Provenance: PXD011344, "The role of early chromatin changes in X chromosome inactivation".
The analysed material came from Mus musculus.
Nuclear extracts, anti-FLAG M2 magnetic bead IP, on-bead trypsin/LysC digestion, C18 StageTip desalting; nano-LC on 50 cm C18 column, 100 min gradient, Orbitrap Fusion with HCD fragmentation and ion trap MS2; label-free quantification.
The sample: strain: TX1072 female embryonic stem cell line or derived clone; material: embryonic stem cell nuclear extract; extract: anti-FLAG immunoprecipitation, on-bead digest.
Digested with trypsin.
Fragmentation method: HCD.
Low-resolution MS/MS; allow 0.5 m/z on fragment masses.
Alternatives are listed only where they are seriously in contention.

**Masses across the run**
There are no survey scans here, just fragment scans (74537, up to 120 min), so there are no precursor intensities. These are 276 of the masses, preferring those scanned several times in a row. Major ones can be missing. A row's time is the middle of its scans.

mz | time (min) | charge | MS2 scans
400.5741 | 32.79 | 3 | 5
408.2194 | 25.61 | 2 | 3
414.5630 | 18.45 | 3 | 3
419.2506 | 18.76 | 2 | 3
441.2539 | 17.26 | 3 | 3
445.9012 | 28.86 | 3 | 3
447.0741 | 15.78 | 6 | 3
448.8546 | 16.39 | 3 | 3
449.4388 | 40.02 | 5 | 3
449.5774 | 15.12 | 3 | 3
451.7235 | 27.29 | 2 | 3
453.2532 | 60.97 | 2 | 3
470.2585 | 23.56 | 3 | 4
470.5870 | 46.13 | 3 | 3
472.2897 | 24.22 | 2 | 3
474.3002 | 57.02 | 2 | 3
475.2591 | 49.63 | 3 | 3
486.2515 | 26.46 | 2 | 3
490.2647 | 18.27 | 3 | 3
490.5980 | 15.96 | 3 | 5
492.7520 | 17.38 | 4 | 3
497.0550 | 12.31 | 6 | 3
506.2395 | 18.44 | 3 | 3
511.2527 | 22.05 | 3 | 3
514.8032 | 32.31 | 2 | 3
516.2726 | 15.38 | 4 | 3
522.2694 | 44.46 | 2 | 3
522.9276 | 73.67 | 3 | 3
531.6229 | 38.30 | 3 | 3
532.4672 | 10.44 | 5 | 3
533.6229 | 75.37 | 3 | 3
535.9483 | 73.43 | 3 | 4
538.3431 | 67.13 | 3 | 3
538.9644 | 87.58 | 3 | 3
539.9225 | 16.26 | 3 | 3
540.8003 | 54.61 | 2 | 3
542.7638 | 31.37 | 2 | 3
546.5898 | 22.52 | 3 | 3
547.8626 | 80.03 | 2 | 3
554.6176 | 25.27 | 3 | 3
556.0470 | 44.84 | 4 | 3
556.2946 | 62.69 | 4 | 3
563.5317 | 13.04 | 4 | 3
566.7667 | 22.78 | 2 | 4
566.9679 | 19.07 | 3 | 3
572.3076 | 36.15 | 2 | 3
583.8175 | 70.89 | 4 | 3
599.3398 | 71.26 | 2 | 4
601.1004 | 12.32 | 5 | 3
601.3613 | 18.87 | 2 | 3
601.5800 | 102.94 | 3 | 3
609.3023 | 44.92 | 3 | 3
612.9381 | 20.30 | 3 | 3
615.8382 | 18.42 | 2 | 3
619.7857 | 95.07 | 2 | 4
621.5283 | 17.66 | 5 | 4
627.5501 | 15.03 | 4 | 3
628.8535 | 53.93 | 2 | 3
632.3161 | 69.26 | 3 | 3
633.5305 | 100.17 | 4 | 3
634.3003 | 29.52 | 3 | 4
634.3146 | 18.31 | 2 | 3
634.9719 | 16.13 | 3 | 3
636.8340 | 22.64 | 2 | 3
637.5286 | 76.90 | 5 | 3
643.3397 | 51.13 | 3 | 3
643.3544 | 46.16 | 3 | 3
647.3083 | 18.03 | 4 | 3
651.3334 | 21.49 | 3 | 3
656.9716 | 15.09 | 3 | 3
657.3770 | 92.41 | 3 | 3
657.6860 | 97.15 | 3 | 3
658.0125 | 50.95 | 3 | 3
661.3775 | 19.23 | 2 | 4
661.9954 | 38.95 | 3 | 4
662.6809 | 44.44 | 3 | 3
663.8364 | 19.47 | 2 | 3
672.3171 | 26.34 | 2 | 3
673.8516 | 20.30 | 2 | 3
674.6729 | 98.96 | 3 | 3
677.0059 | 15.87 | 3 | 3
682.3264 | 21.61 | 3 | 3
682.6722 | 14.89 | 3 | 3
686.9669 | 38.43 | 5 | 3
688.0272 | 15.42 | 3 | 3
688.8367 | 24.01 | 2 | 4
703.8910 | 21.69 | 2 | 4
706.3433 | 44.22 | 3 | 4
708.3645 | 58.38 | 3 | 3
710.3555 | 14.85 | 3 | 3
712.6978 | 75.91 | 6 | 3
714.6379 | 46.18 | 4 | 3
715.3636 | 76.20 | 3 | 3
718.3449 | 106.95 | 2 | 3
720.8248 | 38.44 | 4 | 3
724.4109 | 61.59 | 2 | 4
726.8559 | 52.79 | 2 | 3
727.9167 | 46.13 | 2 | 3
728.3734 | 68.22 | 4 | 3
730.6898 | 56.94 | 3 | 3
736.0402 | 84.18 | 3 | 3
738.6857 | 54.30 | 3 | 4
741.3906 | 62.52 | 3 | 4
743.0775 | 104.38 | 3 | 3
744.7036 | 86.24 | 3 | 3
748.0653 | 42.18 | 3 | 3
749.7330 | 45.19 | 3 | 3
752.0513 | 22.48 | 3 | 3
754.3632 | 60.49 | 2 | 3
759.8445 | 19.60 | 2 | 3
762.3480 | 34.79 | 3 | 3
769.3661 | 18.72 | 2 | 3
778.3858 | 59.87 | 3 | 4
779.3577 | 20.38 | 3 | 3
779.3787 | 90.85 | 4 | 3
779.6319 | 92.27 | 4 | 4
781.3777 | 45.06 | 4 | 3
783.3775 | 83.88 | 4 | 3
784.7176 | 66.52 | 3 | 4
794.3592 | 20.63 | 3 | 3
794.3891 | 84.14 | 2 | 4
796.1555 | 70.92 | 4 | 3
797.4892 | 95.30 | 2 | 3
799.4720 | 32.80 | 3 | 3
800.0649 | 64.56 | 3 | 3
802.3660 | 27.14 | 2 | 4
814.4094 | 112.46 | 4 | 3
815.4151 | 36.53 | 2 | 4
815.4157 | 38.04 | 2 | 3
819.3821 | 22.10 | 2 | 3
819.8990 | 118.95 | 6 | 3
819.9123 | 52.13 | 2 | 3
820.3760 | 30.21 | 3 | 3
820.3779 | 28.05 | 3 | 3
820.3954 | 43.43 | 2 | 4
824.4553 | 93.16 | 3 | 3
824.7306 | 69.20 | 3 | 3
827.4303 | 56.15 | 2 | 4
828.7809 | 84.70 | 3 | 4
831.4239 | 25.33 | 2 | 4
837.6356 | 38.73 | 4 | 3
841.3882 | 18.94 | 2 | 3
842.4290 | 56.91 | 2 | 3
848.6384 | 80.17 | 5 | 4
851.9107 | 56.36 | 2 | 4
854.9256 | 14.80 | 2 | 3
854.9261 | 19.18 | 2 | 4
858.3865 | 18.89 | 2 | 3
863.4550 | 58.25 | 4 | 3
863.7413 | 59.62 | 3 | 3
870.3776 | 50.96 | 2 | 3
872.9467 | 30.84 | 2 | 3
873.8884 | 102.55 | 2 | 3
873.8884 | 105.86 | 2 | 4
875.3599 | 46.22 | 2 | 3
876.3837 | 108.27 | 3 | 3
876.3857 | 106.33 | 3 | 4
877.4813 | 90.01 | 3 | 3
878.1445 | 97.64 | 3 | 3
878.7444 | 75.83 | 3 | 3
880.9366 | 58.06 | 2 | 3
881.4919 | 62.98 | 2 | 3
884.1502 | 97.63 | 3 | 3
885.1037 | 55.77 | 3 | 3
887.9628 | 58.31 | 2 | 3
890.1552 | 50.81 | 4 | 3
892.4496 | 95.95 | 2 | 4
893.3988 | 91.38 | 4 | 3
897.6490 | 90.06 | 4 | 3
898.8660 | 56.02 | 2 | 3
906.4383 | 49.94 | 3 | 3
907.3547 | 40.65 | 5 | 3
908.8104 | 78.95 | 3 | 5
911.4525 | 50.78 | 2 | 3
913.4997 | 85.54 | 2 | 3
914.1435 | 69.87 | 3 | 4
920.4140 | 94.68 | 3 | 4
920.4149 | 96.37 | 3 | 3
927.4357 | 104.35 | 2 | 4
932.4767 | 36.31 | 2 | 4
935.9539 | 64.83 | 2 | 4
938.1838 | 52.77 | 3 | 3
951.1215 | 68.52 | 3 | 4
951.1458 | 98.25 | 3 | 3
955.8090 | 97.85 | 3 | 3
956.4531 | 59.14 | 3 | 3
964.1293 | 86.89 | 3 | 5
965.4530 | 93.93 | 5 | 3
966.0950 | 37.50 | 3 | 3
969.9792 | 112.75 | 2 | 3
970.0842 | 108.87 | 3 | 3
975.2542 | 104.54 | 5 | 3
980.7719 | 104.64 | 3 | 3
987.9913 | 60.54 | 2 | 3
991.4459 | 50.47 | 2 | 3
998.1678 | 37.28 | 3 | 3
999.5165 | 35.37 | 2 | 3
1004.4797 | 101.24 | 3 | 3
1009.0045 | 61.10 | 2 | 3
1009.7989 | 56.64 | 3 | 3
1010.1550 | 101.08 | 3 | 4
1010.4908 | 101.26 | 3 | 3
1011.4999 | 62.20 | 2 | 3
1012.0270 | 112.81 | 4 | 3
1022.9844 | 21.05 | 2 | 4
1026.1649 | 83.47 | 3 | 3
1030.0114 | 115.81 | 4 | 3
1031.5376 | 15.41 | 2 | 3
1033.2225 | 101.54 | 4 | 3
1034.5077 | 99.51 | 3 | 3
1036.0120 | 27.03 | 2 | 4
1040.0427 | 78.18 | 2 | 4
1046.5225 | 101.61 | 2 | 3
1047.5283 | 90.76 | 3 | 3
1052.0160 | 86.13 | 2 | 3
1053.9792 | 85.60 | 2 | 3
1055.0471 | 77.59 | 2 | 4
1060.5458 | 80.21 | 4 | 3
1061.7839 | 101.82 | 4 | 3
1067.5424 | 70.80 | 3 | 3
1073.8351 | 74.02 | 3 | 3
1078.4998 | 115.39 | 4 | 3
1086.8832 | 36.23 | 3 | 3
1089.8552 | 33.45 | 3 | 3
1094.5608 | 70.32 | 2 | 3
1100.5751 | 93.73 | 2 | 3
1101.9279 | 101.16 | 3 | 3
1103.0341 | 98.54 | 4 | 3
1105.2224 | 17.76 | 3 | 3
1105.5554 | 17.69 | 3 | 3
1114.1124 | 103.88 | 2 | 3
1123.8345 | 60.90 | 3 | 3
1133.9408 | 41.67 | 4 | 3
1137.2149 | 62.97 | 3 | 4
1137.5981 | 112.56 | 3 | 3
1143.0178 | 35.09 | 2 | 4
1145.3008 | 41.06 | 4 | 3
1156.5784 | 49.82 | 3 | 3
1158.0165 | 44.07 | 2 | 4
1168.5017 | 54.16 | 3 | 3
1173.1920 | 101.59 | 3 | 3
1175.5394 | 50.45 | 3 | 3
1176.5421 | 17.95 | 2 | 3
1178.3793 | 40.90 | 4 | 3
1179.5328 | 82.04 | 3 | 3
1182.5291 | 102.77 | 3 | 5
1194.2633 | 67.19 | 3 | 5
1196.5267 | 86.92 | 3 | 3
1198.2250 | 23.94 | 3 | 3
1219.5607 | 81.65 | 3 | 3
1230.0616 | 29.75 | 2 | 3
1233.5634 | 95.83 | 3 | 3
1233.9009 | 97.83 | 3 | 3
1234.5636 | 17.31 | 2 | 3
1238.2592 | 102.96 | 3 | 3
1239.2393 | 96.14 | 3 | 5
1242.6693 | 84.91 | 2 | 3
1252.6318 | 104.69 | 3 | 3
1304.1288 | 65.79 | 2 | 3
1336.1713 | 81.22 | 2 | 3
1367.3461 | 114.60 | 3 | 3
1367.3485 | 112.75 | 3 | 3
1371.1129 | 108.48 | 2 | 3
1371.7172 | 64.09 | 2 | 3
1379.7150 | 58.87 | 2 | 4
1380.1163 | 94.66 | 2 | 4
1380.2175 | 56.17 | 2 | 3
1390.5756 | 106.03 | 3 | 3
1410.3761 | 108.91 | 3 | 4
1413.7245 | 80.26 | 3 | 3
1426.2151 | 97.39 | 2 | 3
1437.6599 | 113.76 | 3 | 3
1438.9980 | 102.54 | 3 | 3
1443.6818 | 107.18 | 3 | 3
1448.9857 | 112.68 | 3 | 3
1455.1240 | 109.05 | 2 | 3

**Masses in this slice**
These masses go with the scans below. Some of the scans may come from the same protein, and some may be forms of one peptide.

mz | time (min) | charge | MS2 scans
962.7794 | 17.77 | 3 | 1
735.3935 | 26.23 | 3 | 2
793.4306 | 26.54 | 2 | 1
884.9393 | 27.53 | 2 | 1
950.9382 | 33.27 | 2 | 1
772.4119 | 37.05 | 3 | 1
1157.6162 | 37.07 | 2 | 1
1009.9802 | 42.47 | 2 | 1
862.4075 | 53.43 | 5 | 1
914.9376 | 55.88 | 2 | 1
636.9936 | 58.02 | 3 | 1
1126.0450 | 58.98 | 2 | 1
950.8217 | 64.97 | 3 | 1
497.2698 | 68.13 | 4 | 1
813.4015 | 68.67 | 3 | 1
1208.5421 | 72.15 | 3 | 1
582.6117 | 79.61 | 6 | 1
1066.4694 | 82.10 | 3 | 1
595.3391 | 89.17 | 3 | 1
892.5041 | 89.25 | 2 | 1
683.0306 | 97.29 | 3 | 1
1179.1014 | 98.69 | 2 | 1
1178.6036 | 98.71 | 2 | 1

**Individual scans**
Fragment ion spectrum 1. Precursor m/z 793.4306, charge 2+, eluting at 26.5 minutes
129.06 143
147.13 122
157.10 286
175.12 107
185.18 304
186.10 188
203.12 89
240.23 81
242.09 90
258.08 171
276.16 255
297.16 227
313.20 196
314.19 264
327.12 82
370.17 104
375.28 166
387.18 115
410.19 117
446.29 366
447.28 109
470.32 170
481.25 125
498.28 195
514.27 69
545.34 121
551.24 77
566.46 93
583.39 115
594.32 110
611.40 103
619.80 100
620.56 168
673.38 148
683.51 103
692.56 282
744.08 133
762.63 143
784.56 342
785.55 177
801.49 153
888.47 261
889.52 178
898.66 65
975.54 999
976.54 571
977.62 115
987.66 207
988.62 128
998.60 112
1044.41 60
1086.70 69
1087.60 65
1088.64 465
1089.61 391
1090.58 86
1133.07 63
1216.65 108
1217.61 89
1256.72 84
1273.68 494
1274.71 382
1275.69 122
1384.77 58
Fragment matches:
m/z 147.13: y1
m/z 276.16: y2
m/z 375.28: y3
m/z 446.29: y4
m/z 545.34: y5
m/z 673.38: y6
m/z 801.49: y7
m/z 888.47: y8
m/z 975.54: y9
m/z 1088.64: y10
m/z 1216.65: y11
m/z 1273.68: y12
m/z 185.18: b2
m/z 313.20: b3
m/z 370.17: b4
m/z 498.28: b5
m/z 611.40: b6
m/z 129.06: y1-H2O
m/z 258.08: y2-H2O
m/z 1256.72: y12-NH3
m/z 1384.77: y13-NH3
m/z 692.56: y13-H2O(2+)
m/z 481.25: b5-NH3
m/z 594.32: b6-NH3
m/z 157.10: a2
m/z 470.32: a5
m/z 583.39: a6
m/z 784.56: precursor-H2O(2+)
m/z 447.28: y4 isotope
m/z 889.52: y8 isotope
m/z 976.54: y9 isotope
m/z 1089.61: y10 isotope
m/z 1217.61: y11 isotope
m/z 1274.71: y12 isotope
Rank 1: ALQGQISSQQVAVEK
Probability correct: 0.99
Next best: none in contention
Protein: Dystonin (Dst, Q91ZU6)

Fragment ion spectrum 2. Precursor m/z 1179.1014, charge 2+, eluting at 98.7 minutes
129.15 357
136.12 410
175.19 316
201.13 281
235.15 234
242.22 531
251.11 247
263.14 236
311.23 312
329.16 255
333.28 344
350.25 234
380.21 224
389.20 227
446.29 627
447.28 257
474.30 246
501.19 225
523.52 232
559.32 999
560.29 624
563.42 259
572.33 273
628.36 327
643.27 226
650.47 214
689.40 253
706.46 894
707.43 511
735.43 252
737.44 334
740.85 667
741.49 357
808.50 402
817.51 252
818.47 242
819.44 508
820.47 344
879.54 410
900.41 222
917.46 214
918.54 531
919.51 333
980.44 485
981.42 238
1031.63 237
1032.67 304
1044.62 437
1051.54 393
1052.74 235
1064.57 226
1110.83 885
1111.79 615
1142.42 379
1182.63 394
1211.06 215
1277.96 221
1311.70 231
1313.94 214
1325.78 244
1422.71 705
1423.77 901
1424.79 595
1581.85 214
Fragment matches:
m/z 175.19: y1
m/z 333.28: y3
m/z 559.32: y5
m/z 819.44: y7
m/z 918.54: y8
m/z 1031.63: y9
m/z 1325.78: y11
m/z 1422.71: y12
m/z 242.22: b2
m/z 329.16: b3
m/z 1032.67: b10
m/z 311.23: b3-H2O
m/z 474.30: b4-H2O
m/z 917.46: b9-H2O
m/z 563.42: a5
m/z 689.40: y6-NH3 or b6-NH3
m/z 706.46: y6 or b6
m/z 817.51: b8-NH3 or y15-H2O(2+)
m/z 136.12: imm(Y)
m/z 820.47: y7 isotope
m/z 919.51: y8 isotope
Rank 1: LQSYVN(deam)AGTPMYLVIFPEGTR
Probability correct: 0.45
Next best: LQSYVNAGTPMYLVIFPEGTR at M+1 (prob. 0.40); another sequence or form (prob. 0.15)
Deamidation and a 13C precursor both add about 1 Da.
Protein: 1-acyl-sn-glycerol-3-phosphate acyltransferase epsilon (Agpat5, Q9D1E8)

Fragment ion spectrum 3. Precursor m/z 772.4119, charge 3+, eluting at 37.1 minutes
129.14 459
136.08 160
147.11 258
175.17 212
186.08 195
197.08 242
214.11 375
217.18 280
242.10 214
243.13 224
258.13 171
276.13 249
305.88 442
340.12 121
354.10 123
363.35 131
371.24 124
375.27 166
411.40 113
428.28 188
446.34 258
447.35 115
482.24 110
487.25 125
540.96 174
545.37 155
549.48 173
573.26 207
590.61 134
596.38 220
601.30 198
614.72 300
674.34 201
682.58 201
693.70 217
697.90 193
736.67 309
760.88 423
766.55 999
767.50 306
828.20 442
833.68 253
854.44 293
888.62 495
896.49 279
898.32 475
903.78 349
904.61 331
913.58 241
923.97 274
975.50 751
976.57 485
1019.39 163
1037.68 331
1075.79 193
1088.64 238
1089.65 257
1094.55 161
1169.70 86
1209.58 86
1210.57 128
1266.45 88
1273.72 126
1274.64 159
Fragment matches:
m/z 147.11: y1
m/z 276.13: y2
m/z 375.27: y3
m/z 446.34: y4
m/z 545.37: y5
m/z 888.62: y8
m/z 975.50: y9
m/z 1088.64: y10
m/z 1273.72: y12
m/z 242.10: b2
m/z 371.24: b3
m/z 601.30: b5
m/z 913.58: b8
m/z 129.14: y1-H2O
m/z 258.13: y2-H2O
m/z 428.28: y4-H2O
m/z 482.24: b4-H2O
m/z 896.49: b8-NH3
m/z 540.96: b10-H2O(2+)
m/z 1209.58: b11-NH3
m/z 1075.79: b20-H2O(2+)
m/z 214.11: a2
m/z 573.26: a5
m/z 976.57: y9 isotope
Rank 1: QLEETKALQGQISSQQVAVEK at M+1
Probability correct: 0.50
Next best: QLEETKALQGQ(deam)ISSQQVAVEK (prob. 0.20); QLEETKALQ(deam)GQISSQQVAVEK (prob. 0.10); another sequence or form (prob. 0.20)
Protein: Dystonin (Dst, Q91ZU6)

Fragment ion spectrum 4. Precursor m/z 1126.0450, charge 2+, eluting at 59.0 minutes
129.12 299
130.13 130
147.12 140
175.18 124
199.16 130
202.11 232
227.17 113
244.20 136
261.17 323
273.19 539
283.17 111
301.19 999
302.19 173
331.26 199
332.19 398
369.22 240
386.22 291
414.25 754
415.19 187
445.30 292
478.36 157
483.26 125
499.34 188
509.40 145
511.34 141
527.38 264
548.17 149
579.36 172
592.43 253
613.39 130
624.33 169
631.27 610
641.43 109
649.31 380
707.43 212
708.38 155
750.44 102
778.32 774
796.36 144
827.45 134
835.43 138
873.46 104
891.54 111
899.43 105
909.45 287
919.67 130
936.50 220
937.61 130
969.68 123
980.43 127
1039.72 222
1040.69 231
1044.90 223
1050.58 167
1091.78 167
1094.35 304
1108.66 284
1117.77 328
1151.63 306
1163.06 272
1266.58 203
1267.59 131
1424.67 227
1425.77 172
Fragment matches:
m/z 147.12: y1
m/z 261.17: y2
m/z 332.19: y3
m/z 445.30: y4
m/z 592.43: y5
m/z 707.43: y6
m/z 835.43: y7
m/z 936.50: y8
m/z 1050.58: y9
m/z 1151.63: y10
m/z 1266.58: y11
m/z 1424.67: y13
m/z 919.67: y17(2+)
m/z 202.11: b3
m/z 301.19: b4
m/z 414.25: b5
m/z 527.38: b6
m/z 641.43: b7
m/z 827.45: b9
m/z 129.12: y1-H2O
m/z 244.20: y2-NH3
m/z 283.17: b4-H2O
m/z 509.40: b6-H2O
m/z 624.33: b7-NH3
m/z 273.19: a4
m/z 386.22: a5
m/z 499.34: a6
m/z 613.39: a7
m/z 415.19: b5 isotope
m/z 937.61: y8 isotope
m/z 1267.59: y11 isotope
m/z 1425.77: y13 isotope
Rank 1: SGGVILNGEGTDTNTQDFLANK
Probability correct: 0.99
Next best: none in contention
Protein: Dystonin (Dst, Q91ZU6)

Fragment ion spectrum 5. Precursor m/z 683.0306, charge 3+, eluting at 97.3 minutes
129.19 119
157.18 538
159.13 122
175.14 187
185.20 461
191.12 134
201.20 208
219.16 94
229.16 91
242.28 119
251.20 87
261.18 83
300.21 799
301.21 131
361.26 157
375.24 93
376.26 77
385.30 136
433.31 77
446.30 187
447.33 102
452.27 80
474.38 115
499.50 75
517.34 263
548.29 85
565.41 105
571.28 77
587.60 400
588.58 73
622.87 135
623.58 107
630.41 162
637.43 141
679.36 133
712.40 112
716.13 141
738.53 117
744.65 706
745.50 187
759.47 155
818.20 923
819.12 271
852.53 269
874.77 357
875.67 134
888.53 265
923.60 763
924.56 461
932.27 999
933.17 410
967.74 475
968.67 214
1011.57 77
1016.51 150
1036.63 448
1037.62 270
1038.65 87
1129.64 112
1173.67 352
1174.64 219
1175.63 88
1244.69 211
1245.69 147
Fragment matches:
m/z 175.14: y1
m/z 361.26: y3
m/z 474.38: y4
m/z 637.43: y5
m/z 738.53: y6
m/z 852.53: y7
m/z 923.60: y8
m/z 1036.63: y9
m/z 1173.67: y10
m/z 587.60: y10(2+)
m/z 1244.69: y11
m/z 622.87: y11(2+)
m/z 716.13: y12(2+)
m/z 744.65: y13(2+)
m/z 818.20: y14(2+)
m/z 874.77: y15(2+)
m/z 932.27: y16(2+)
m/z 967.74: y17(2+)
m/z 185.20: b2
m/z 300.21: b3
m/z 1011.57: b9
m/z 385.30: a4
m/z 157.18: a2 or y1-H2O
m/z 159.13: imm(W)
m/z 924.56: y8 isotope
m/z 1037.62: y9 isotope
m/z 1174.64: y10 isotope
m/z 1245.69: y11 isotope
Rank 1: LADLFGWAHLANTYISVR
Probability correct: 0.99
Next best: none in contention
Protein: Gamma-adducin (Add3, Q9QYB5)

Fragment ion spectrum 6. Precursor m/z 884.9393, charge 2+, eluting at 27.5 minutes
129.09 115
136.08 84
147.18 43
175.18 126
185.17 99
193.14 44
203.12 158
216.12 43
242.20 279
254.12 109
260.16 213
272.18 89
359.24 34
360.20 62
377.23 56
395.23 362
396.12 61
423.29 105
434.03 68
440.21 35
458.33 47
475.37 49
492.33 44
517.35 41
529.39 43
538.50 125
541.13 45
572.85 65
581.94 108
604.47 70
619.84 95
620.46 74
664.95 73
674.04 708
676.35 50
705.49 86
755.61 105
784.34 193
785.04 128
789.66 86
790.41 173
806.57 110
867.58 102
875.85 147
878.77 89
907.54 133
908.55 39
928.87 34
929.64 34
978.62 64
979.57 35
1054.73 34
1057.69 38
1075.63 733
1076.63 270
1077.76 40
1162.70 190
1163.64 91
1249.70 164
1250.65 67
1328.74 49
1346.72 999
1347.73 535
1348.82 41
Fragment matches:
m/z 359.24: y3
m/z 517.35: y5
m/z 604.47: y6
m/z 705.49: y7
m/z 806.57: y8
m/z 907.54: y9
m/z 978.62: y10
m/z 1075.63: y11
m/z 538.50: y11(2+)
m/z 1162.70: y12
m/z 581.94: y12(2+)
m/z 1249.70: y13
m/z 1346.72: y14
m/z 674.04: y14(2+)
m/z 755.61: y15(2+)
m/z 203.12: b2
m/z 260.16: b3
m/z 423.29: b4
m/z 1057.69: y11-H2O
m/z 529.39: y11-H2O(2+)
m/z 572.85: y12-H2O(2+)
m/z 1328.74: y14-H2O
m/z 664.95: y14-H2O(2+)
m/z 185.17: b2-H2O
m/z 242.20: b3-H2O
m/z 676.35: b7-H2O
m/z 395.23: a4
m/z 492.33: a5
m/z 175.18: y1 or a2
m/z 875.85: precursor-H2O(2+)
m/z 136.08: imm(Y)
m/z 908.55: y9 isotope
m/z 979.57: y10 isotope
m/z 1076.63: y11 isotope
m/z 1163.64: y12 isotope
m/z 1250.65: y13 isotope
m/z 1347.73: y14 isotope
Rank 1: TTGYPSSPATTTSGTALR
Probability correct: 0.99
Next best: none in contention
Protein: Chromodomain-helicase-DNA-binding protein 8 (Chd8, Q09XV5)

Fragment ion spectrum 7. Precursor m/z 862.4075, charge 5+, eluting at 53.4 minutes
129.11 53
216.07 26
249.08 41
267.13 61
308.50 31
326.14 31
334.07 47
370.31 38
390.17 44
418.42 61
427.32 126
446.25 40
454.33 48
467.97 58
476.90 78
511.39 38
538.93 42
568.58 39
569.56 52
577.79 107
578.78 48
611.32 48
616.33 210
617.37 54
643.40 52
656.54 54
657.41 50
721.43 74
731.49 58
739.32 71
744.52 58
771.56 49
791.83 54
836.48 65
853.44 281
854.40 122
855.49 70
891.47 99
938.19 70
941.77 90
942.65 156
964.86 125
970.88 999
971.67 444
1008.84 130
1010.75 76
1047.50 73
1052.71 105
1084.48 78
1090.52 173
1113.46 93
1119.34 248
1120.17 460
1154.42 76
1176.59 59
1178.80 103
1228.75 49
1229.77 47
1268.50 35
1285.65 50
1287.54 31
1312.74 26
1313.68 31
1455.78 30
Fragment matches:
m/z 390.17: y4
m/z 616.33: y6
m/z 744.52: y7
m/z 891.47: y8
m/z 446.25: y8(2+)
m/z 1047.50: y10
m/z 1312.74: y13
m/z 771.56: y15(2+)
m/z 1228.75: y23(2+)
m/z 970.88: y27(3+)
m/z 1090.52: y30(3+)
m/z 1119.34: y31(3+)
m/z 267.13: b2
m/z 611.32: b6
m/z 739.32: b7
m/z 370.31: b7(2+)
m/z 853.44: b8
m/z 427.32: b8(2+)
m/z 476.90: b9(2+)
m/z 1154.42: b11
m/z 577.79: b11(2+)
m/z 1285.65: b12
m/z 643.40: b12(2+)
m/z 249.08: b2-H2O
m/z 1268.50: b12-NH3
m/z 964.86: y27-H2O(3+) or y27-NH3(3+)
m/z 617.37: y6 isotope
m/z 854.40: b8 isotope
Rank 1: EHGGETQNVSDMIPLDKTHSYSPLETQHGAGVFQPESAGR at M+1
Probability correct: 0.75
Next best: EHGGETQNVSDMIPLDKTHSYSPLETQ(deam)HGAGVFQPESAGR (prob. 0.05); another sequence or form (prob. 0.20)
Deamidation and a 13C precursor both add about 1 Da.
Protein: Dystonin (Dst, Q91ZU6), if the peptide is right

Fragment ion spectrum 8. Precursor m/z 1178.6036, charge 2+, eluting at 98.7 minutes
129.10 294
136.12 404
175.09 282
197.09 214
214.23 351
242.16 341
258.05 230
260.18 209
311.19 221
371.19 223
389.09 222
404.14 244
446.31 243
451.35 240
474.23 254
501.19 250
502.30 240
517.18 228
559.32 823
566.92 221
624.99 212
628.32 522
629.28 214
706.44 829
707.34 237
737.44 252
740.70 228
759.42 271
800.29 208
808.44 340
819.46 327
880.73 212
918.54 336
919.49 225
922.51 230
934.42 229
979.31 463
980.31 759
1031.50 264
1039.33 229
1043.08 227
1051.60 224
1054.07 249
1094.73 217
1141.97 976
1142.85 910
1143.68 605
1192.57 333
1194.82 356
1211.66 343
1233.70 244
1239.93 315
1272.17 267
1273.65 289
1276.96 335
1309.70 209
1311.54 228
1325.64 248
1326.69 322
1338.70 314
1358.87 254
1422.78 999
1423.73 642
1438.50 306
Fragment matches:
m/z 175.09: y1
m/z 559.32: y5
m/z 706.44: y6
m/z 819.46: y7
m/z 918.54: y8
m/z 1194.82: y10
m/z 1422.78: y12
m/z 242.16: b2
m/z 934.42: b9
m/z 1031.50: b10
m/z 311.19: b3-H2O
m/z 474.23: b4-H2O
m/z 759.42: b7-NH3
m/z 214.23: a2
m/z 1325.64: b12 or y11
m/z 136.12: imm(Y)
m/z 707.34: y6 isotope
m/z 919.49: y8 isotope
m/z 1423.73: y12 isotope
Rank 1: LQSYVNAGTPMYLVIFPEGTR
Probability correct: 0.99
Next best: none in contention
Protein: 1-acyl-sn-glycerol-3-phosphate acyltransferase epsilon (Agpat5, Q9D1E8)

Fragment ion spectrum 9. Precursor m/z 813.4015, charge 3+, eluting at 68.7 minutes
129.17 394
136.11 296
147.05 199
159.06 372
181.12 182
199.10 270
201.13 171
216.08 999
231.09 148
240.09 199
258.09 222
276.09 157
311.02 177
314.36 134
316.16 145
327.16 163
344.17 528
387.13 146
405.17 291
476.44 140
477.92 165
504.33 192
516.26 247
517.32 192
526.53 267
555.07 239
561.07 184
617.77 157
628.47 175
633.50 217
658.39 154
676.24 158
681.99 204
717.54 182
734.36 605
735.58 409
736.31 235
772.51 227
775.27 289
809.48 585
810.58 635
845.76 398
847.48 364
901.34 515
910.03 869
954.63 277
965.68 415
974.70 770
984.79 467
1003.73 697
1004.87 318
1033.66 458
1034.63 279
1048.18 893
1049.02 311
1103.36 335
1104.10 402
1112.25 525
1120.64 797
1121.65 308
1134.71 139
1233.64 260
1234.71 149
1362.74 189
Fragment matches:
m/z 147.05: y1
m/z 504.33: y4
m/z 633.50: y5
m/z 734.36: y6
m/z 847.48: y7
m/z 1033.66: y8
m/z 1120.64: y9
m/z 561.07: y9(2+)
m/z 1233.64: y10
m/z 617.77: y10(2+)
m/z 1362.74: y11
m/z 681.99: y11(2+)
m/z 717.54: y12(2+)
m/z 775.27: y13(2+)
m/z 810.58: y14(2+)
m/z 845.76: y15(2+)
m/z 910.03: y16(2+)
m/z 974.70: y17(2+)
m/z 1048.18: y18(2+)
m/z 1112.25: y19(2+)
m/z 216.08: b2
m/z 344.17: b3
m/z 129.17: y1-H2O
m/z 258.09: y2-NH3
m/z 199.10: b2-NH3
m/z 327.16: b3-NH3
m/z 316.16: a3
m/z 159.06: imm(W)
m/z 1034.63: y8 isotope
m/z 1121.65: y9 isotope
m/z 1234.71: y10 isotope
Rank 1: SQQFEQAADAELSWITETQKK
Probability correct: 0.99
Next best: none in contention
Protein: Dystonin (Dst, Q91ZU6)

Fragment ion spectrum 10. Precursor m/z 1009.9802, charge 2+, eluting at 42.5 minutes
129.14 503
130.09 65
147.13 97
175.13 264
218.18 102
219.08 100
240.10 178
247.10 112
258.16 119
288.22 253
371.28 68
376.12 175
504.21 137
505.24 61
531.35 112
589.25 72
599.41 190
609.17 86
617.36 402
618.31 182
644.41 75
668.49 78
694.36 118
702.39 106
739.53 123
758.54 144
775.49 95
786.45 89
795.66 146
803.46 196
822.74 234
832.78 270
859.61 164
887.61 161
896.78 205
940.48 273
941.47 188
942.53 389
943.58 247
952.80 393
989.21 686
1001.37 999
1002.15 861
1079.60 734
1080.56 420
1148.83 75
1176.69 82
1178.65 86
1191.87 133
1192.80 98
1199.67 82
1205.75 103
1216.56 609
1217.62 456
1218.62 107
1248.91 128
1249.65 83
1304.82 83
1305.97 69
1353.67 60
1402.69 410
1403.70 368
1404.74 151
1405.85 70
Fragment matches:
m/z 175.13: y1
m/z 288.22: y2
m/z 531.35: y5
m/z 644.41: y6
m/z 1216.56: y12
m/z 609.17: y12(2+)
m/z 758.54: y15(2+)
m/z 504.21: b5
m/z 702.39: b7
m/z 803.46: b8
m/z 1199.67: y12-NH3
m/z 775.49: a8
m/z 1001.37: precursor-H2O(2+)
m/z 505.24: b5 isotope
m/z 1217.62: y12 isotope
Rank 1: ESEASTPTATEAEALGGELR
Probability correct: 0.90
Next best: none in contention
Protein: FERM domain-containing protein 5 (Frmd5, Q6P5H6)

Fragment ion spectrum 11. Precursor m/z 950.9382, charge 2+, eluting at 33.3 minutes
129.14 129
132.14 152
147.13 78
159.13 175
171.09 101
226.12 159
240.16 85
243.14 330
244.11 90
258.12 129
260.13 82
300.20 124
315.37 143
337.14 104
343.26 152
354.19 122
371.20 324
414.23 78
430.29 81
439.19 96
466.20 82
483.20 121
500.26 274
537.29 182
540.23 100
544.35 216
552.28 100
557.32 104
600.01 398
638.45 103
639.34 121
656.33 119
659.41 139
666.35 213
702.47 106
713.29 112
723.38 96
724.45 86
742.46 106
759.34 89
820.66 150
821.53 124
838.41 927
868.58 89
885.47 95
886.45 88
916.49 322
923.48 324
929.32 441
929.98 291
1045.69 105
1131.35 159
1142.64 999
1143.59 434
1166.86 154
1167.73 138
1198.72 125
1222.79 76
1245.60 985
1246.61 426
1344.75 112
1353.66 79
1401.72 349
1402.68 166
Fragment matches:
m/z 147.13: y1
m/z 343.26: y3
m/z 430.29: y4
m/z 544.35: y5
m/z 659.41: y6
m/z 916.49: y9
m/z 1045.69: y10
m/z 1142.64: y11
m/z 1245.60: y12
m/z 1344.75: y13
m/z 1401.72: y14
m/z 243.14: b2
m/z 371.20: b3
m/z 500.26: b4
m/z 557.32: b5
m/z 656.33: b6
m/z 759.34: b7
m/z 129.14: y1-H2O
m/z 226.12: b2-NH3
m/z 354.19: b3-NH3
m/z 483.20: b4-NH3
m/z 540.23: b5-NH3
m/z 638.45: b6-H2O
m/z 639.34: b6-NH3
m/z 742.46: b7-NH3
m/z 838.41: b8-H2O
m/z 1143.59: y11 isotope
m/z 1246.61: y12 isotope
m/z 1402.68: y14 isotope
Rank 1: NQQEGVCPEGSIDNSPVK
Probability correct: 0.99
Next best: none in contention
Protein: Serotransferrin (Tf, Q921I1)

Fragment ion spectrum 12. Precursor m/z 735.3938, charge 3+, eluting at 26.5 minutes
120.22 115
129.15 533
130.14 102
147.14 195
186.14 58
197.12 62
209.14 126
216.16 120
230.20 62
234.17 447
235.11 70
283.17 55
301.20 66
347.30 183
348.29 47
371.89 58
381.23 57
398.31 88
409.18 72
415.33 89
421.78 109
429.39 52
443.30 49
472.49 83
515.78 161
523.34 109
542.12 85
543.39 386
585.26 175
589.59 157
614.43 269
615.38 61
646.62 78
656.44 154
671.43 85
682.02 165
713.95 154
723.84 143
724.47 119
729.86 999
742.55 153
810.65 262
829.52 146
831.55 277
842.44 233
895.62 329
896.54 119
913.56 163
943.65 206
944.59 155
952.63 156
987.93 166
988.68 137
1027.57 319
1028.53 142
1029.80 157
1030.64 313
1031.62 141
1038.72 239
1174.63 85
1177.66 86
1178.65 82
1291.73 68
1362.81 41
Fragment matches:
m/z 147.14: y1
m/z 234.17: y2
m/z 671.43: y6
m/z 829.52: y8
m/z 415.33: y8(2+)
m/z 895.62: y17(2+)
m/z 952.63: y18(2+)
m/z 987.93: y19(2+)
m/z 1038.72: y20(2+)
m/z 230.20: b2
m/z 301.20: b3
m/z 614.43: b6
m/z 421.78: b12(3+)
m/z 129.15: y1-H2O
m/z 216.16: y2-H2O
m/z 283.17: b3-H2O
m/z 943.65: y18-H2O(2+) or a9
m/z 1029.80: b20(2+) or y20-H2O(2+)
m/z 615.38: b6 isotope
Rank 1: KTALAENKDHPGLGTPKPDSK
Probability correct: 0.85
Next best: another sequence or form (prob. 0.15)
Protein: PWWP domain containing 4C (Pwwp4c, A3KG49)

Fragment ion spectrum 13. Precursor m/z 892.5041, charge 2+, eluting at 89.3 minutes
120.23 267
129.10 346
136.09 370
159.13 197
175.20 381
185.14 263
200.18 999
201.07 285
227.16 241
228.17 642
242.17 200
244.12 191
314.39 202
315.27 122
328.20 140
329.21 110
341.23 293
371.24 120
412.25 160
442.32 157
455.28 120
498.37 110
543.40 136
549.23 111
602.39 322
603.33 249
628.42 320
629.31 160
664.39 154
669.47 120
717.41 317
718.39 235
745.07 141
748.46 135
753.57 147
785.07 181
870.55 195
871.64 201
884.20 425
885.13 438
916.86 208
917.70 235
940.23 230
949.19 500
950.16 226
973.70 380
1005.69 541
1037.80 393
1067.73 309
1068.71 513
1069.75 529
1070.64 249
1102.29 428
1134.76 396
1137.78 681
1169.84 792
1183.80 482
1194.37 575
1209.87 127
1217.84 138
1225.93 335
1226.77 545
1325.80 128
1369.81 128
Fragment matches:
m/z 175.20: y1
m/z 1067.73: y11
m/z 244.12: b2
m/z 602.39: b6
m/z 717.41: b7
m/z 543.40: b11(2+)
m/z 498.37: y5-NH3
m/z 227.16: b2-NH3
m/z 328.20: b3-NH3 or y3-NH3
Rank 1: SRTAADDAALLLAGLGLR
Probability correct: 0.90
Next best: none in contention
Protein: Wilms tumor protein 1-interacting protein (Wtip, Q7TQJ8)

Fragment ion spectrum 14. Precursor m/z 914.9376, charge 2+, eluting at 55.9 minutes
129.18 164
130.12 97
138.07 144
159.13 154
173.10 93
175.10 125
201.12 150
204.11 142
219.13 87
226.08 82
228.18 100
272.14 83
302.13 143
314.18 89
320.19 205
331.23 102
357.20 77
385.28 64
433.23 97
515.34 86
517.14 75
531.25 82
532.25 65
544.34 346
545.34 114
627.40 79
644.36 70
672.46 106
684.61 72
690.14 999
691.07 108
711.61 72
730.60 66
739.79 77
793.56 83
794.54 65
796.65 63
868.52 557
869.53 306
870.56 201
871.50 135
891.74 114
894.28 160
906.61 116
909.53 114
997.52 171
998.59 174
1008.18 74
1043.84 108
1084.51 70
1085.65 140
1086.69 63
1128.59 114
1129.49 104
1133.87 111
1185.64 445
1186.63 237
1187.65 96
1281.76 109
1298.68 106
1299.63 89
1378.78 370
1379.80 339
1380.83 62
Fragment matches:
m/z 175.10: y1
m/z 544.34: y5
m/z 672.46: y6
m/z 868.52: y8
m/z 997.52: y9
m/z 1128.59: y10
m/z 1185.64: y11
m/z 1298.68: y12
m/z 201.12: b2
m/z 314.18: b3
m/z 531.25: b5
m/z 644.36: b6
m/z 1281.76: y12-NH3
m/z 627.40: b6-NH3
m/z 173.10: a2
m/z 545.34: y5 isotope
m/z 869.53: y8 isotope
m/z 1186.63: y11 isotope
m/z 1299.63: y12 isotope
Rank 1: AELNCLGMEPVQPANSR
Probability correct: 0.99
Next best: none in contention
Protein: Chromodomain-helicase-DNA-binding protein 8 (Chd8, Q09XV5)

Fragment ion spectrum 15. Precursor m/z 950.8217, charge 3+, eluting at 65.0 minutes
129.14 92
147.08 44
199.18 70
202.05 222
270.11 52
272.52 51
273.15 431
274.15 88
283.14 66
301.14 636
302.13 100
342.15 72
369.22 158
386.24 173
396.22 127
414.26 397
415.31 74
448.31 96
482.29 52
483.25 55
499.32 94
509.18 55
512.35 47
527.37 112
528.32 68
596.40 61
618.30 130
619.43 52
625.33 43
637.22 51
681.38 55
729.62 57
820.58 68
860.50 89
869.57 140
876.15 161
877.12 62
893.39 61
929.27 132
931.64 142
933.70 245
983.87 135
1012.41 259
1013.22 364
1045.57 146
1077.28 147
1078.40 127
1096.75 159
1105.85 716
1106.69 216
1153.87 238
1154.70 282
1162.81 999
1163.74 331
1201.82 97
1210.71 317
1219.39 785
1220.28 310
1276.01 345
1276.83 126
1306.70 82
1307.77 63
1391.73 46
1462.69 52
Relative to scan 4, the neutral mass is about 599.37 Da heavier. The peaks in common include that scan's b3, b4, b5, b6 and y1. Shifted by that mass, divided by the ion's charge: that scan's y2 to 860.50 (y8 here), y3 to 931.64 (y9 here), y6 to 1306.70 (y12 here), y17(2+) to 1219.39 (y23(2+) here).
Fragment matches:
m/z 147.08: y1
m/z 448.31: y4
m/z 618.30: y6
m/z 860.50: y8
m/z 931.64: y9
m/z 596.40: y11(2+)
m/z 1306.70: y12
m/z 876.15: y16(2+)
m/z 933.70: y17(2+)
m/z 983.87: y18(2+)
m/z 1012.41: y19(2+)
m/z 1077.28: y20(2+)
m/z 1105.85: y21(2+)
m/z 1162.81: y22(2+)
m/z 1219.39: y23(2+)
m/z 1276.01: y24(2+)
m/z 202.05: b3
m/z 301.14: b4
m/z 414.26: b5
m/z 527.37: b6
m/z 129.14: y1-H2O
m/z 1096.75: y21-H2O(2+)
m/z 283.14: b4-H2O
m/z 396.22: b5-H2O
m/z 509.18: b6-H2O
m/z 681.38: b8-NH3
m/z 273.15: a4
m/z 386.24: a5
m/z 499.32: a6
m/z 1201.82: b13 or b24(2+)
m/z 415.31: b5 isotope
m/z 619.43: y6 isotope
m/z 1307.77: y12 isotope
Rank 1: SGGVILNGEGTDTNTQDFLANKGLTSIK
Probability correct: 0.99
Next best: none in contention
Protein: Dystonin (Dst, Q91ZU6)

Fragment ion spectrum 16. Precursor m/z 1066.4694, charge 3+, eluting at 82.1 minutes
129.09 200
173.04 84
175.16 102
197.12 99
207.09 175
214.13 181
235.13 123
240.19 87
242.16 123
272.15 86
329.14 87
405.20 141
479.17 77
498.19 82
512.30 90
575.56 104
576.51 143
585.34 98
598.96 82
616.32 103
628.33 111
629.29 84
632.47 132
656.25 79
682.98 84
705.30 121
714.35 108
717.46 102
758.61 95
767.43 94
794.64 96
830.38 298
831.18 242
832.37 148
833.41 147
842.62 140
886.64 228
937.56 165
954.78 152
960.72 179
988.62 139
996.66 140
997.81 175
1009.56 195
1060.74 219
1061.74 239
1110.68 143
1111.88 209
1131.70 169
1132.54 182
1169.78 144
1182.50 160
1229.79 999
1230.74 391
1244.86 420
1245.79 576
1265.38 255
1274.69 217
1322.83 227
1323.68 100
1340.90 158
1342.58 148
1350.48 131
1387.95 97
Fragment matches:
m/z 175.16: y1
m/z 616.32: y5
m/z 1342.58: y11
m/z 886.64: y15(2+)
m/z 1009.56: y17(2+)
m/z 1131.70: y19(2+)
m/z 1229.79: y21(2+)
m/z 1265.38: y22(2+)
m/z 1322.83: y23(2+)
m/z 988.62: y26(3+)
m/z 235.13: b2
m/z 656.25: b12(2+)
m/z 1169.78: b21(2+)
m/z 405.20: b4-H2O
m/z 207.09: a2
m/z 1060.74: precursor-H2O(3+)
Rank 1: SFTSMDAPVMIMN(deam)GKDEMHDVEDELAQR
Probability correct: 0.85
Next best: another sequence or form (prob. 0.15)
Protein: Gamma-adducin (Add3, Q9QYB5)

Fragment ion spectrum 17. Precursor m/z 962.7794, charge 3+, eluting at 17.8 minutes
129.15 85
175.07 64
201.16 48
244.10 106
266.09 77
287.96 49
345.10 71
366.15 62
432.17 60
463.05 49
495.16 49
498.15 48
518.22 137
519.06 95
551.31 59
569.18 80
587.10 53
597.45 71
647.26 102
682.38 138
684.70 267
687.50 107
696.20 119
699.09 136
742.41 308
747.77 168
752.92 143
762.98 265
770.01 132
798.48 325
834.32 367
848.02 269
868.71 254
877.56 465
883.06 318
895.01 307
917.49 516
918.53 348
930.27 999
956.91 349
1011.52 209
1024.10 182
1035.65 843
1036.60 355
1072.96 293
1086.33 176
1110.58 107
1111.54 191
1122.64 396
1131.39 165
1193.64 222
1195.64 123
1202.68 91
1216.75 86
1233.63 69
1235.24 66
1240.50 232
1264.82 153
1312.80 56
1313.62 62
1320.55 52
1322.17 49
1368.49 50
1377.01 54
Fragment matches:
m/z 244.10: y2
m/z 345.10: y3
m/z 432.17: y4
m/z 287.96: y6(2+)
m/z 742.41: y8
m/z 1035.65: y11
m/z 518.22: y11(2+)
m/z 1122.64: y12
m/z 1193.64: y13
m/z 597.45: y13(2+)
m/z 1264.82: y14
m/z 1320.55: b13
m/z 696.20: b14(2+)
m/z 747.77: b15(2+)
m/z 883.06: b18(2+)
m/z 647.26: b14-H3PO4(2+)
m/z 699.09: b15-H3PO4(2+)
m/z 798.48: b17-H3PO4(2+)
m/z 877.56: b19-H3PO4(2+)
m/z 917.49: b19-H2O(2+)
m/z 129.15: b2 or y1-H2O
m/z 762.98: b16-H3PO4(2+) or b25-H3PO4(3+)
m/z 834.32: b18-H3PO4(2+) or b8-NH3
m/z 1072.96: b22(2+) or b23-H3PO4(2+)
m/z 930.27: precursor-H3PO4(3+)
m/z 956.91: precursor-H2O(3+)
m/z 1036.60: y11 isotope
Rank 1: GAS(ph)PNRSTSASSHACQAASPPVPAAASTPK
Probability correct: 0.40
Next best: GASPNRSTSAS(ph)SHACQAASPPVPAAASTPK (prob. 0.15); GASPNRSTSASS(ph)HACQAASPPVPAAASTPK (prob. 0.10); GASPNRSTS(ph)ASSHACQAASPPVPAAASTPK (prob. 0.10); another sequence or form (prob. 0.25)
These differ only in where the modification sits.
Protein: Dystonin (Dst, Q91ZU6), if the peptide is right

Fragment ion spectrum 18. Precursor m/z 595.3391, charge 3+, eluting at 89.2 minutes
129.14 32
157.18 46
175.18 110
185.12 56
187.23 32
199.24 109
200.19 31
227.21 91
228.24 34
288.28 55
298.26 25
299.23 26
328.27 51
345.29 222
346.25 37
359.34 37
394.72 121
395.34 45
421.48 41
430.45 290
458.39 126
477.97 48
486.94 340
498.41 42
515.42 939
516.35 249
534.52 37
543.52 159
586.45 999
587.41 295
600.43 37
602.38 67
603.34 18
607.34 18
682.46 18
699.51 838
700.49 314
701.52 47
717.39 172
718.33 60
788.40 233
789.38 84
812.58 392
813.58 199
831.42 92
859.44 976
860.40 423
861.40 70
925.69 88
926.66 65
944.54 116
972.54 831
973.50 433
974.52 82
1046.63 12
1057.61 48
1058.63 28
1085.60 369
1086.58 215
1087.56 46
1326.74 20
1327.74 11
The same neutral mass as scan 13, at another charge and at about the same time. Shared peaks include scan 13's b6, b7, b11(2+) and y1.
Fragment matches:
m/z 175.18: y1
m/z 288.28: y2
m/z 458.39: y4
m/z 515.42: y5
m/z 586.45: y6
m/z 699.51: y7
m/z 812.58: y8
m/z 925.69: y9
m/z 602.38: b6
m/z 717.39: b7
m/z 359.34: b7(2+)
m/z 788.40: b8
m/z 394.72: b8(2+)
m/z 859.44: b9
m/z 430.45: b9(2+)
m/z 972.54: b10
m/z 486.94: b10(2+)
m/z 1085.60: b11
m/z 543.52: b11(2+)
m/z 1326.74: b14
m/z 157.18: y1-H2O
m/z 498.41: y5-NH3
m/z 227.21: b2-NH3
m/z 421.48: b9-H2O(2+)
m/z 477.97: b10-H2O(2+)
m/z 831.42: a9
m/z 944.54: a10
m/z 345.29: y3 or b3
m/z 516.35: y5 isotope
m/z 587.41: y6 isotope
m/z 603.34: b6 isotope
m/z 700.49: y7 isotope
m/z 718.33: b7 isotope
m/z 789.38: b8 isotope
m/z 813.58: y8 isotope
m/z 860.40: b9 isotope
m/z 926.66: y9 isotope
m/z 973.50: b10 isotope
m/z 1086.58: b11 isotope
m/z 1327.74: b14 isotope
Rank 1: SRTAADDAALLLAGLGLR
Probability correct: 0.99
Next best: none in contention
Protein: Wilms tumor protein 1-interacting protein (Wtip, Q7TQJ8)

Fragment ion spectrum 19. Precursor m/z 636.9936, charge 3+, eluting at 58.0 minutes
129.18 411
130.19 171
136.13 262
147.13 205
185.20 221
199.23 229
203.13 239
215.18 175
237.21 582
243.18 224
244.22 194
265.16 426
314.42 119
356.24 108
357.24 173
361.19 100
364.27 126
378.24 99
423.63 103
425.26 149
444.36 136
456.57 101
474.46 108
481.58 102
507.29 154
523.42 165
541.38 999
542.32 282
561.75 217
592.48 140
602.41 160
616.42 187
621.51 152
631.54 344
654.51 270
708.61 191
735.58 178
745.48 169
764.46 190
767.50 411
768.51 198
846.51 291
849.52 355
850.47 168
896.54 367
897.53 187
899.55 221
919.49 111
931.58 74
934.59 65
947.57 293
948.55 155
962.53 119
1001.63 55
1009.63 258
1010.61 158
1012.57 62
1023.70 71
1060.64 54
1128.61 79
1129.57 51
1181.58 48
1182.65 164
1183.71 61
Fragment matches: none
Rank 1: unassigned

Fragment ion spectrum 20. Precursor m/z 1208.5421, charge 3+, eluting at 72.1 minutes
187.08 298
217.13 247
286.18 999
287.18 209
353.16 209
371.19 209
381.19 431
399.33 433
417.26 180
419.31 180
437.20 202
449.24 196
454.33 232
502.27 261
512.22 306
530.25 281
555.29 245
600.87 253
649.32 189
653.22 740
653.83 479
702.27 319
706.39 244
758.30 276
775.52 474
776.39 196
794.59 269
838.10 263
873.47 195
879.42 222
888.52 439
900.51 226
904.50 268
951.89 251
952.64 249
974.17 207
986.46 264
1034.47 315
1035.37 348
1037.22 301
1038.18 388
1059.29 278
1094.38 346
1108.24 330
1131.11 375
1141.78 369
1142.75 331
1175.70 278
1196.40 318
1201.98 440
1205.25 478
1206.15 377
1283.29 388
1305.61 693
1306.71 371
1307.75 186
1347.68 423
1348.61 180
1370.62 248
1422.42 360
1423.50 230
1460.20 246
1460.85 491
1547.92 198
Fragment matches:
m/z 449.24: y4
m/z 649.32: y6
m/z 879.42: y8
m/z 1094.38: y11
m/z 653.83: y13(2+)
m/z 1283.29: y24(2+)
m/z 1347.68: y25(2+)
m/z 1460.85: y27(2+)
m/z 974.17: y27(3+)
m/z 1547.92: y29(2+)
m/z 187.08: b2
m/z 286.18: b3
m/z 399.33: b4
m/z 530.25: b5
m/z 381.19: b4-H2O
m/z 371.19: a4
m/z 502.27: a5
m/z 1037.22: b19(2+) or y10
Rank 1: EGVLMSSPEEGGEEERDLEPFPN(deam)GSATESLNMGK
Probability correct: 0.35
Next best: another sequence or form (prob. 0.65)
Protein: Dystonin (Dst, Q91ZU6), if the peptide is right

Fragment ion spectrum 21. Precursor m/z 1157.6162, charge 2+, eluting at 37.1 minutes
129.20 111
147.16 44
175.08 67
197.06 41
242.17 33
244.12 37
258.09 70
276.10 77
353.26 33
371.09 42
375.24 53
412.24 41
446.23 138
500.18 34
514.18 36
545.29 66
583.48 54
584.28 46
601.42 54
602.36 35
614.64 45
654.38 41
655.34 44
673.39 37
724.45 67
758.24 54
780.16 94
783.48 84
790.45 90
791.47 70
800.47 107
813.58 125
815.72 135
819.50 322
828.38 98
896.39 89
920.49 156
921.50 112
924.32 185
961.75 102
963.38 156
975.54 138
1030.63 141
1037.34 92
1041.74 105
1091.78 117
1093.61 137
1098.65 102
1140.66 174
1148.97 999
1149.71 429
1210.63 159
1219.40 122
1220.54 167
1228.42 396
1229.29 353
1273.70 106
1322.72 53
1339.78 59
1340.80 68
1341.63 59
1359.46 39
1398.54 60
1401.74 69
Relative to scan 1, the neutral mass is about 728.37 Da heavier. The peaks in common include that scan's y1, y2, y3, y4, y5, y6, y9 and y12. Shifted by that mass: that scan's b3 to 1041.74 (b9 here), b4 to 1098.65 (b10 here), b6 to 1339.78 (b12 here).
Fragment matches:
m/z 147.16: y1
m/z 276.10: y2
m/z 375.24: y3
m/z 446.23: y4
m/z 545.29: y5
m/z 673.39: y6
m/z 975.54: y9
m/z 1273.70: y12
m/z 1401.74: y13
m/z 1037.34: y19(2+)
m/z 1093.61: y20(2+)
m/z 242.17: b2
m/z 371.09: b3
m/z 500.18: b4
m/z 601.42: b5
m/z 800.47: b7
m/z 1041.74: b9
m/z 1098.65: b10
m/z 1339.78: b12
m/z 129.20: y1-H2O
m/z 258.09: y2-H2O
m/z 655.34: y6-H2O
m/z 353.26: b3-H2O
m/z 896.39: b8-NH3
m/z 1322.72: b12-NH3
m/z 783.48: y7-H2O or b7-NH3
m/z 1148.97: precursor-H2O(2+)
Rank 1: QLEETKALQGQISSQQVAVEK
Probability correct: 0.99
Next best: none in contention
Protein: Dystonin (Dst, Q91ZU6)

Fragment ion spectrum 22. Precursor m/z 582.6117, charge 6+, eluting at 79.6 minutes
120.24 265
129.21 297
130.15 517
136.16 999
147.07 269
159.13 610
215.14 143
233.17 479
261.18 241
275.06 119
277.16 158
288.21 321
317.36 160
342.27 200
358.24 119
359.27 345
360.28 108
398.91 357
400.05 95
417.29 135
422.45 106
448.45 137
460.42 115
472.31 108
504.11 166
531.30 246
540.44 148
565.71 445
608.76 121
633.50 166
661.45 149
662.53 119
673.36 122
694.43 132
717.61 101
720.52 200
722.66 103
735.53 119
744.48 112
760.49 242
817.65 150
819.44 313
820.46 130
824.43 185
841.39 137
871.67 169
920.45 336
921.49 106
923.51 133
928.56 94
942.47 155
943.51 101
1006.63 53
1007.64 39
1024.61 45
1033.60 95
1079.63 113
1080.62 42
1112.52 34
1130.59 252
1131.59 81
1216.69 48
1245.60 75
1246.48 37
Fragment matches:
m/z 147.07: y1
m/z 317.36: y3
m/z 159.13: y3(2+)
m/z 717.61: y7
m/z 359.27: y7(2+)
m/z 472.31: y9(2+)
m/z 1130.59: b11
m/z 565.71: b11(2+)
m/z 129.21: y1-H2O
m/z 130.15: y1-NH3
m/z 1112.52: b11-H2O
m/z 275.06: a3
m/z 120.24: imm(F)
m/z 1131.59: b11 isotope
Rank 1: NMGSCLLPNSLSLSGSSCSFSSSGDKPEAVMVIGK at M+1
Probability correct: 0.15
Next best: N(deam)MGSCLLPNSLSLSGSSCSFSSSGDKPEAVMVIGK (prob. 0.10); another sequence or form (prob. 0.75)
Deamidation and a 13C precursor both add about 1 Da.
Protein: Cytosolic carboxypeptidase-like protein 5 (Agbl5, Q09M02), if the peptide is right

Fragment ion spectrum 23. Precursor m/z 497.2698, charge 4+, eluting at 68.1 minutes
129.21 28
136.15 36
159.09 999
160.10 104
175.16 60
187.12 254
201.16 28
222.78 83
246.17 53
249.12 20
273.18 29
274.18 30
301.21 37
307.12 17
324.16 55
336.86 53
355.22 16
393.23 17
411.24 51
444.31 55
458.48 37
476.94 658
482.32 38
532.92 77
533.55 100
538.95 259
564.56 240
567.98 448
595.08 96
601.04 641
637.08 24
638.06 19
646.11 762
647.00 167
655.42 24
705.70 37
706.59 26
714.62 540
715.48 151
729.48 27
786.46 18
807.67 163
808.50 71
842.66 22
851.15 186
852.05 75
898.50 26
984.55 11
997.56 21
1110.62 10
Fragment matches:
m/z 175.16: y1
m/z 444.31: y3
m/z 222.78: y3(2+)
m/z 336.86: y5(2+)
m/z 458.48: y7(2+)
m/z 564.56: y9(2+)
m/z 646.11: y10(2+)
m/z 476.94: y11(3+)
m/z 807.67: y12(2+)
m/z 538.95: y12(3+)
m/z 851.15: y13(2+)
m/z 567.98: y13(3+)
m/z 601.04: y14(3+)
m/z 187.12: b2
m/z 655.42: y5-NH3
m/z 898.50: y7-NH3
m/z 997.56: y8-NH3
m/z 595.08: y14-H2O(3+) or y14-NH3(3+)
m/z 714.62: y11(2+) or b12(2+)
m/z 136.15: imm(Y)
m/z 159.09: imm(W)
Rank 1: SVVSWHYLVNEIDRIR
Probability correct: 0.99
Next best: none in contention
Protein: Dystonin (Dst, Q91ZU6)

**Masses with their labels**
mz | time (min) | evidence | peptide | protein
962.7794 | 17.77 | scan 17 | GAS(ph)PNRSTSASSHACQAASPPVPAAASTPK (only a guess) | Dst, if the peptide is right
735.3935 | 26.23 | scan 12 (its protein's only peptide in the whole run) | KTALAENKDHPGLGTPKPDSK | Pwwp4c (rests on one peptide)
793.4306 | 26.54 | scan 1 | ALQGQISSQQVAVEK | Dst
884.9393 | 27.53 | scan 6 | TTGYPSSPATTTSGTALR | Chd8
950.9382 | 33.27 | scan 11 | NQQEGVCPEGSIDNSPVK | Tf
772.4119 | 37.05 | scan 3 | QLEETKALQGQISSQQVAVEK at M+1 (modification uncertain) | Dst
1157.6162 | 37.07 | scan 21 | QLEETKALQGQISSQQVAVEK | Dst
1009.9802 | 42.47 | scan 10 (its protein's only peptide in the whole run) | ESEASTPTATEAEALGGELR | Frmd5 (rests on one peptide)
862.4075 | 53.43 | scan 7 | EHGGETQNVSDMIPLDKTHSYSPLETQHGAGVFQPESAGR at M+1 (uncertain) | Dst, if the peptide is right
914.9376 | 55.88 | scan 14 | AELNCLGMEPVQPANSR | Chd8
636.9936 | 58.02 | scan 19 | unassigned | -
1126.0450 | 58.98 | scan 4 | SGGVILNGEGTDTNTQDFLANK | Dst
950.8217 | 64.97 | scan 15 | SGGVILNGEGTDTNTQDFLANKGLTSIK | Dst
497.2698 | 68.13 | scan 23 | SVVSWHYLVNEIDRIR | Dst
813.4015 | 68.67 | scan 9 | SQQFEQAADAELSWITETQKK | Dst
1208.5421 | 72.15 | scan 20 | EGVLMSSPEEGGEEERDLEPFPN(deam)GSATESLNMGK (only a guess) | Dst, if the peptide is right
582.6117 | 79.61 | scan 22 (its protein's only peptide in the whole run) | NMGSCLLPNSLSLSGSSCSFSSSGDKPEAVMVIGK at M+1 (only a guess) | Agbl5, if the peptide is right (rests on one peptide)
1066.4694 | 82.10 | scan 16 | SFTSMDAPVMIMN(deam)GKDEMHDVEDELAQR | Add3
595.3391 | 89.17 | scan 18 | SRTAADDAALLLAGLGLR | Wtip
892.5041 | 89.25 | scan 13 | SRTAADDAALLLAGLGLR | Wtip
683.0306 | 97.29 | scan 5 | LADLFGWAHLANTYISVR | Add3
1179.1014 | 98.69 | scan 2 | LQSYVN(deam)AGTPMYLVIFPEGTR (uncertain) | Agpat5
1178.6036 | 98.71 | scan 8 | LQSYVNAGTPMYLVIFPEGTR | Agpat5

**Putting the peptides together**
- Scans 1, 3, 4, 9, 15, 21 and 23: 6 peptides of Dystonin (Dst, Q91ZU6). These scans cover residues 974-989, 4016-4036, 4388-4415 and 5652-5672 of its 7393 residues. Scans 7, 17 and 20 may belong here too.
- Scans 5 and 16: 2 peptides of Gamma-adducin (Add3, Q9QYB5). These scans cover residues 147-164 and 618-645 of its 706 residues.
- Scans 6 and 14: 2 peptides of Chromodomain-helicase-DNA-binding protein 8 (Chd8, Q09XV5). These scans cover residues 2376-2392 and 2514-2531 of its 2582 residues.